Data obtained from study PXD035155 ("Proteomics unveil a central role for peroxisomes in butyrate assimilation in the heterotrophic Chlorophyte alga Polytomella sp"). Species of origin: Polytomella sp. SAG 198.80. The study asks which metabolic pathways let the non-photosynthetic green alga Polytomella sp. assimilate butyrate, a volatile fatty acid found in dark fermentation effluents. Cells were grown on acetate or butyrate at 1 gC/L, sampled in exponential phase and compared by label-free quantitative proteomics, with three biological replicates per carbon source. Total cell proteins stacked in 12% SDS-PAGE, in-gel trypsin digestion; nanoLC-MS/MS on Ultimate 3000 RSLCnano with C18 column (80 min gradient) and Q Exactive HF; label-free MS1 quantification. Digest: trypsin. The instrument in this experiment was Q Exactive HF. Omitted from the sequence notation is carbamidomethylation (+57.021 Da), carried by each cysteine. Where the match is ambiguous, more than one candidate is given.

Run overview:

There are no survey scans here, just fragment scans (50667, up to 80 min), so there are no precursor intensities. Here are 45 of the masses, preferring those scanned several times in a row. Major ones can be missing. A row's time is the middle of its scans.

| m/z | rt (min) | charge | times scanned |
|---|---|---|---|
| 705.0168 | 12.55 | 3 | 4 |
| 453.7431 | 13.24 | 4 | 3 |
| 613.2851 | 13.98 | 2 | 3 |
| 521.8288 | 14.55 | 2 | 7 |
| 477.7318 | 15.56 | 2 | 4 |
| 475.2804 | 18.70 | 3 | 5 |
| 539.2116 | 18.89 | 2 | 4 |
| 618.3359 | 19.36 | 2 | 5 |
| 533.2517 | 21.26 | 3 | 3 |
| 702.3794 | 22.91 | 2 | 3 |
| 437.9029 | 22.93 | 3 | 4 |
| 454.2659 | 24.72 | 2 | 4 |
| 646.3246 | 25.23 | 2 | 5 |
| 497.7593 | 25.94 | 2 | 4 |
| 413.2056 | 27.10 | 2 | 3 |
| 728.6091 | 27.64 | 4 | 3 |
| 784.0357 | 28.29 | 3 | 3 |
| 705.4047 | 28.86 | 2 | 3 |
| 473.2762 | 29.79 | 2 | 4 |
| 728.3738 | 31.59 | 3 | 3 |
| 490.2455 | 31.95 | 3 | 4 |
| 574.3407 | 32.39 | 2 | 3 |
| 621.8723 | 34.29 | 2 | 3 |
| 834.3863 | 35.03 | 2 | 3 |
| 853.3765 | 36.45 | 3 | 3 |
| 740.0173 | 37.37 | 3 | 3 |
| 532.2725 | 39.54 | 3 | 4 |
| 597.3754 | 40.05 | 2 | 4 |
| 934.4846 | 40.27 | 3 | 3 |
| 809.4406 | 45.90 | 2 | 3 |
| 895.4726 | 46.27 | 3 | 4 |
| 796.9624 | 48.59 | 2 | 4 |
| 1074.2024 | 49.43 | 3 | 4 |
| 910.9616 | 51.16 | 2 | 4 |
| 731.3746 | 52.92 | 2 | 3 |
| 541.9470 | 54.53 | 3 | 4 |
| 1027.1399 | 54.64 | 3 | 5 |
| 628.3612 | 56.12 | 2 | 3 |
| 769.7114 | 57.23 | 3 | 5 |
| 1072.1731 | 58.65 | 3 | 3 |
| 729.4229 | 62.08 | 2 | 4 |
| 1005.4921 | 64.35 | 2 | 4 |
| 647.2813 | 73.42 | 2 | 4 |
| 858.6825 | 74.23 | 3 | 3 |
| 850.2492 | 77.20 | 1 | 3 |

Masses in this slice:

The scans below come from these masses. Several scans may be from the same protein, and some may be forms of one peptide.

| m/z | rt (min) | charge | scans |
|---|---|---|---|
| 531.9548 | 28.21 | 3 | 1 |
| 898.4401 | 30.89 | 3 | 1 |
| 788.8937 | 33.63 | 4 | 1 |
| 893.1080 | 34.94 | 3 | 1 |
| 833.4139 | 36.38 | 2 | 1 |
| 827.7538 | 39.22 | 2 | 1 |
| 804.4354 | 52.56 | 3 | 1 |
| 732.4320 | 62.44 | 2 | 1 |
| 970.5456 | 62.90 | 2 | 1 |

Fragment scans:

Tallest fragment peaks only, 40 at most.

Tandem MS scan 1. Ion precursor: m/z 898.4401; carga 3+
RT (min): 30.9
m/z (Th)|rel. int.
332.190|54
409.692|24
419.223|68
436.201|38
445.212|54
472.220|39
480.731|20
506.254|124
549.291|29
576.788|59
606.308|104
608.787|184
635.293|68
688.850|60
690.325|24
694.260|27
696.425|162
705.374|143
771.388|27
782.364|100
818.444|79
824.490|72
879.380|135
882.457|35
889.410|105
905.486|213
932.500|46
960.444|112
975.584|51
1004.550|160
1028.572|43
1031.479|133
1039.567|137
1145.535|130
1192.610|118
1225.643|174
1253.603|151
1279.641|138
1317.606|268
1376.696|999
Peak assignments: 436.20 y4, 549.29 y5, 606.31 y6, 705.37 y7, 818.44 y8, 905.49 y9, 1004.55 y10, 1192.61 y12, 1279.64 y13, 1376.70 y14, 688.85 y14(2+), 690.33 b6, 409.69 b7(2+), 889.41 b8, 445.21 b8(2+), 960.44 b9, 480.73 b9(2+), 1031.48 b10, 1145.54 b11, 608.79 b12(2+), 1317.61 b13, 472.22 b9-NH3(2+)
Best candidate: IRGESM(ox)QAAANATPSGMVSIVGLDSSK
Estimated probability: 99%
Also possible: none
Source protein: Malonyl-CoA:ACP transacylase (MAT) domain-containing protein (PPAR00522_LOCUS7849, A0A6U0V705, Polytomella parva)

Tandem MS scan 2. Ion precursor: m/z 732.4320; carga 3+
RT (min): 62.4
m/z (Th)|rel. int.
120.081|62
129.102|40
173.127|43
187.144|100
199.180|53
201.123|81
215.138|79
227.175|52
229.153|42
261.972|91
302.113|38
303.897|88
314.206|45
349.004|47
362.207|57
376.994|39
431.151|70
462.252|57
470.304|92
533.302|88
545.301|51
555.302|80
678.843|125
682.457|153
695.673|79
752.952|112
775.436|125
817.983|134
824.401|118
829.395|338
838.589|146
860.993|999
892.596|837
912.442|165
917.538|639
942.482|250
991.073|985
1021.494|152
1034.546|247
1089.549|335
Peak assignments: 470.30 y4, 682.46 y6, 892.60 y8, 752.95 y13(2+), 860.99 y15(2+), 917.54 y16(2+), 991.07 y17(2+), 215.14 b2, 362.21 b3, 187.14 a2, 173.13 internal IS-CO, 199.18 internal IL-CO, 201.12 internal IS, 227.18 internal IL, 120.08 immonium F
Best candidate: TLFISELDRLDPILVPVVR
Estimated probability: 90%
Also possible: none
Source protein: Uncharacterized protein (PPAR00522_LOCUS9488, A0A7S0YCT2, Polytomella parva)

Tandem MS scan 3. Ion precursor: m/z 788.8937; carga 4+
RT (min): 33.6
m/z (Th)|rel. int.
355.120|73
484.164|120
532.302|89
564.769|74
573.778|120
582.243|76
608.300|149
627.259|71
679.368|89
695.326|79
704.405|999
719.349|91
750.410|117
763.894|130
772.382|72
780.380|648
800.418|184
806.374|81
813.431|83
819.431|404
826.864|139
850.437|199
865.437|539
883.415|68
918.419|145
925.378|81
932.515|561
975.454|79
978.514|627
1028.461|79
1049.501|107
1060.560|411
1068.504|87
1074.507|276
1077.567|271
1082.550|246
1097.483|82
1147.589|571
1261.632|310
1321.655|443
Peak assignments: 608.30 y6, 1049.50 y11, 573.78 y12(2+), 918.42 b8, 975.45 b9, 1074.51 b10, 763.89 b14(2+), 813.43 b15(2+), 719.35 y7-NH3, 800.42 y9-CH4SO, 1082.55 y12-CH4SO, 564.77 y12-H2O(2+)
Best candidate: AVQDNKFDGVKPNIVAYFPGQGAQSVGM(ox)AK
Estimated probability: 90%
Also possible: none
Source protein: Malonyl-CoA:ACP transacylase (MAT) domain-containing protein (PPAR00522_LOCUS7849, A0A6U0V705, Polytomella parva)

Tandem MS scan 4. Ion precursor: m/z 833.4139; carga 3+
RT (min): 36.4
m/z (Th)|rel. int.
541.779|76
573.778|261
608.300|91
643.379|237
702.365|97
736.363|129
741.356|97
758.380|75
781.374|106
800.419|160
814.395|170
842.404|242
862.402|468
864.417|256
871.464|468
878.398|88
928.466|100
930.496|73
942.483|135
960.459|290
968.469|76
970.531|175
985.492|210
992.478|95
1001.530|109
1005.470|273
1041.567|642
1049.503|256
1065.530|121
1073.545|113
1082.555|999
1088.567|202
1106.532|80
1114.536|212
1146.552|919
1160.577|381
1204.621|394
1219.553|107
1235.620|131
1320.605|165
Peak assignments: 608.30 y6, 736.36 y7, 864.42 y9, 992.48 y10, 1049.50 y11, 1146.55 y12, 573.78 y12(2+), 758.38 b7, 871.46 b8, 970.53 b9, 1041.57 b10, 1204.62 b11, 800.42 y9-CH4SO, 1082.56 y12-CH4SO, 541.78 y12-CH4SO(2+), 741.36 b7-NH3
Best candidate: FDGVKPNIVAYFPGQGAQSVGM(ox)AK with an M+1 precursor
Estimated probability: 90%
Also possible: none
Source protein: Malonyl-CoA:ACP transacylase (MAT) domain-containing protein (PPAR00522_LOCUS7849, A0A6U0V705, Polytomella parva)

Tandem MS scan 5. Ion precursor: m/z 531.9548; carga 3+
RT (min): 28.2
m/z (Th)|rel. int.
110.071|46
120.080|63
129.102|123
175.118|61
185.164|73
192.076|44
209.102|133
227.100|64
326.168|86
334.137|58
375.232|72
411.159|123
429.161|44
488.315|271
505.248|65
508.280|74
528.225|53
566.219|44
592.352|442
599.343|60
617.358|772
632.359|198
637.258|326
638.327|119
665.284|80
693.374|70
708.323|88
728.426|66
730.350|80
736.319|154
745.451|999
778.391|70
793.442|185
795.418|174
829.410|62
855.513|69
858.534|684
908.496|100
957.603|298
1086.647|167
Peak assignments: 175.12 y1, 375.23 y3, 488.32 y4, 617.36 y5, 745.45 y6, 858.53 y7, 957.60 y8, 1086.65 y9, 592.35 y10(2+), 693.37 y12(2+), 209.10 b2, 411.16 b4, 637.26 b6, 736.32 b7, 599.34 y5-H2O, 728.43 y6-NH3, 708.32 a7, 227.10 internal PE, 326.17 internal PEV, 429.16 internal SDPE, 110.07 immonium H
Best candidate: AHSDPEVIKEILSR
Estimated probability: 99%
Also possible: none
Source protein: Malonyl-CoA:ACP transacylase (MAT) domain-containing protein (PPAR00522_LOCUS7849, A0A6U0V705, Polytomella parva)

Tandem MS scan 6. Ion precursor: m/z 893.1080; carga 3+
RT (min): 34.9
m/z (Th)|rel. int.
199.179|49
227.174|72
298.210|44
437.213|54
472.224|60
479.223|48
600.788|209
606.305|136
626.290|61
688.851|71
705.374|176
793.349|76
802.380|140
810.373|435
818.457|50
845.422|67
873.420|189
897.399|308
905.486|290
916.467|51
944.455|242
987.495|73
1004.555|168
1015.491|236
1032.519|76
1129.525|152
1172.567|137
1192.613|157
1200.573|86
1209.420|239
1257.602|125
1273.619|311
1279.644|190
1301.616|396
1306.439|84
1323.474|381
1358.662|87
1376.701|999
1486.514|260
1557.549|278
Relative to scan 1, the neutral mass is about 16.00 Da lighter. The peaks in common include scan 1's y7, y8, y9, y10, y12, y13, y14 and y14(2+). Shifted by that mass, divided by the ion's charge: scan 1's b8 to 873.42, b8(2+) to 437.21, b9 to 944.46, b10 to 1015.49, b11 to 1129.53.
Peak assignments: 606.31 y6, 705.37 y7, 818.46 y8, 905.49 y9, 1004.56 y10, 1192.61 y12, 1279.64 y13, 1376.70 y14, 688.85 y14(2+), 802.38 b7, 873.42 b8, 437.21 b8(2+), 944.46 b9, 1015.49 b10, 1129.53 b11, 1200.57 b12, 600.79 b12(2+), 1301.62 b13, 1273.62 y26-H2O(2+), 1257.60 b26-NH3(2+), 845.42 a8, 987.50 a10, 1172.57 a12
Best candidate: IRGESMQAAANATPSGMVSIVGLDSSK
Estimated probability: 99%
Also possible: none
Source protein: Malonyl-CoA:ACP transacylase (MAT) domain-containing protein (PPAR00522_LOCUS7849, A0A6U0V705, Polytomella parva)

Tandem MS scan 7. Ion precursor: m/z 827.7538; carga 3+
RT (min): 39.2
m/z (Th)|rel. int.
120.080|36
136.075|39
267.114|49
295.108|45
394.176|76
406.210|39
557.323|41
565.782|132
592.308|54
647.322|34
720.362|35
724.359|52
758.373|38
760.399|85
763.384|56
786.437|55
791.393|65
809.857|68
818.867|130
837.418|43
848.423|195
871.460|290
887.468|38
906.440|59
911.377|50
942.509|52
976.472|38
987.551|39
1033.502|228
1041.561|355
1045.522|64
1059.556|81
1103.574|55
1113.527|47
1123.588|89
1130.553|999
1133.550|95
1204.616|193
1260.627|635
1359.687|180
Peak assignments: 406.21 y4, 592.31 y6, 720.36 y7, 791.39 y8, 848.42 y9, 976.47 y10, 1033.50 y11, 1130.55 y12, 565.78 y12(2+), 758.37 b7, 871.46 b8, 1041.56 b10, 1204.62 b11, 1113.53 y12-NH3, 837.42 b16-NH3(2+), 120.08 immonium F, 136.08 immonium Y
Best candidate: FDGVKPNIVAYFPGQGAQSVGMAK
Estimated probability: 99%
Also possible: none
Source protein: Malonyl-CoA:ACP transacylase (MAT) domain-containing protein (PPAR00522_LOCUS7849, A0A6U0V705, Polytomella parva)

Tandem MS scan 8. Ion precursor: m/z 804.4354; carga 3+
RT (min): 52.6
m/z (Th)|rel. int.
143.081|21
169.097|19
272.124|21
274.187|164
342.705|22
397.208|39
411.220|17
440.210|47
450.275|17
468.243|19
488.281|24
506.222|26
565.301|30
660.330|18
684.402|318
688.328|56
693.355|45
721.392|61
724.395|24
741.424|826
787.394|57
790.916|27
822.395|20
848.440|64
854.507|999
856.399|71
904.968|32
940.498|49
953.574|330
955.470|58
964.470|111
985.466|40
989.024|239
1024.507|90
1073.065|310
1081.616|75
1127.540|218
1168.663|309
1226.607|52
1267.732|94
Peak assignments: no assignments
Best candidate: no confident match

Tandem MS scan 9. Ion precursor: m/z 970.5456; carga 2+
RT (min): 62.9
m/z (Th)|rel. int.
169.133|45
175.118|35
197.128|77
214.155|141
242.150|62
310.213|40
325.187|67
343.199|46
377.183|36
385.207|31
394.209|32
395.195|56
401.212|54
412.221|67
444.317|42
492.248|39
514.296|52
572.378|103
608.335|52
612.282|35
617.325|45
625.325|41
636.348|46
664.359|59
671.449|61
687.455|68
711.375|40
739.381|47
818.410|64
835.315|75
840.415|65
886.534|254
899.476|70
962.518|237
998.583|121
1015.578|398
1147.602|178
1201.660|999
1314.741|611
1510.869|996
Peak assignments: 444.32 y4, 572.38 y5, 671.45 y6, 886.53 y8, 1015.58 y9, 1201.66 y10, 1314.74 y11, 1510.87 y13, 242.15 b2, 343.20 b3, 325.19 b3-H2O, 412.22 b4-H2O, 608.34 b6-H2O, 214.16 a2, 169.13 internal PV-CO, 197.13 internal PV, 310.21 internal PVL, 385.21 internal TSPV, 739.38 internal PVLWEN
Best candidate: QITSPVLWENTVQALLK
Estimated probability: 99%
Also possible: none
Source protein: Malonyl-CoA:ACP transacylase (MAT) domain-containing protein (PPAR00522_LOCUS7849, A0A6U0V705, Polytomella parva)

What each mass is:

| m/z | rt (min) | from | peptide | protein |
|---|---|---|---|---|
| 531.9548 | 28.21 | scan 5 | AHSDPEVIKEILSR | Malonyl-CoA:ACP transacylase (MAT) domain-containing protein (A0A6U0V705) |
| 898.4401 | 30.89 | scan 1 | IRGESM(ox)QAAANATPSGMVSIVGLDSSK | Malonyl-CoA:ACP transacylase (MAT) domain-containing protein (A0A6U0V705) |
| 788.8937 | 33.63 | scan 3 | AVQDNKFDGVKPNIVAYFPGQGAQSVGM(ox)AK | Malonyl-CoA:ACP transacylase (MAT) domain-containing protein (A0A6U0V705) |
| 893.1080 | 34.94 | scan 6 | IRGESMQAAANATPSGMVSIVGLDSSK | Malonyl-CoA:ACP transacylase (MAT) domain-containing protein (A0A6U0V705) |
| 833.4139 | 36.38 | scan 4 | FDGVKPNIVAYFPGQGAQSVGM(ox)AK with an M+1 precursor | Malonyl-CoA:ACP transacylase (MAT) domain-containing protein (A0A6U0V705) |
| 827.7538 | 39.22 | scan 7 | FDGVKPNIVAYFPGQGAQSVGMAK | Malonyl-CoA:ACP transacylase (MAT) domain-containing protein (A0A6U0V705) |
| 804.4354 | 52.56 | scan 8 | no label | - |
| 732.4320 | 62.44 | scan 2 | TLFISELDRLDPILVPVVR | Uncharacterized protein (A0A7S0YCT2) |
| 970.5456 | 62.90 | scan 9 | QITSPVLWENTVQALLK | Malonyl-CoA:ACP transacylase (MAT) domain-containing protein (A0A6U0V705) |

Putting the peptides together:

- Scans 1, 3, 4, 5, 6, 7 and 9: 5 peptides of Malonyl-CoA:ACP transacylase (MAT) domain-containing protein (PPAR00522_LOCUS7849, A0A6U0V705, Polytomella parva). These scans cover residues 36-65, 165-191 and 289-319 of its 352 residues.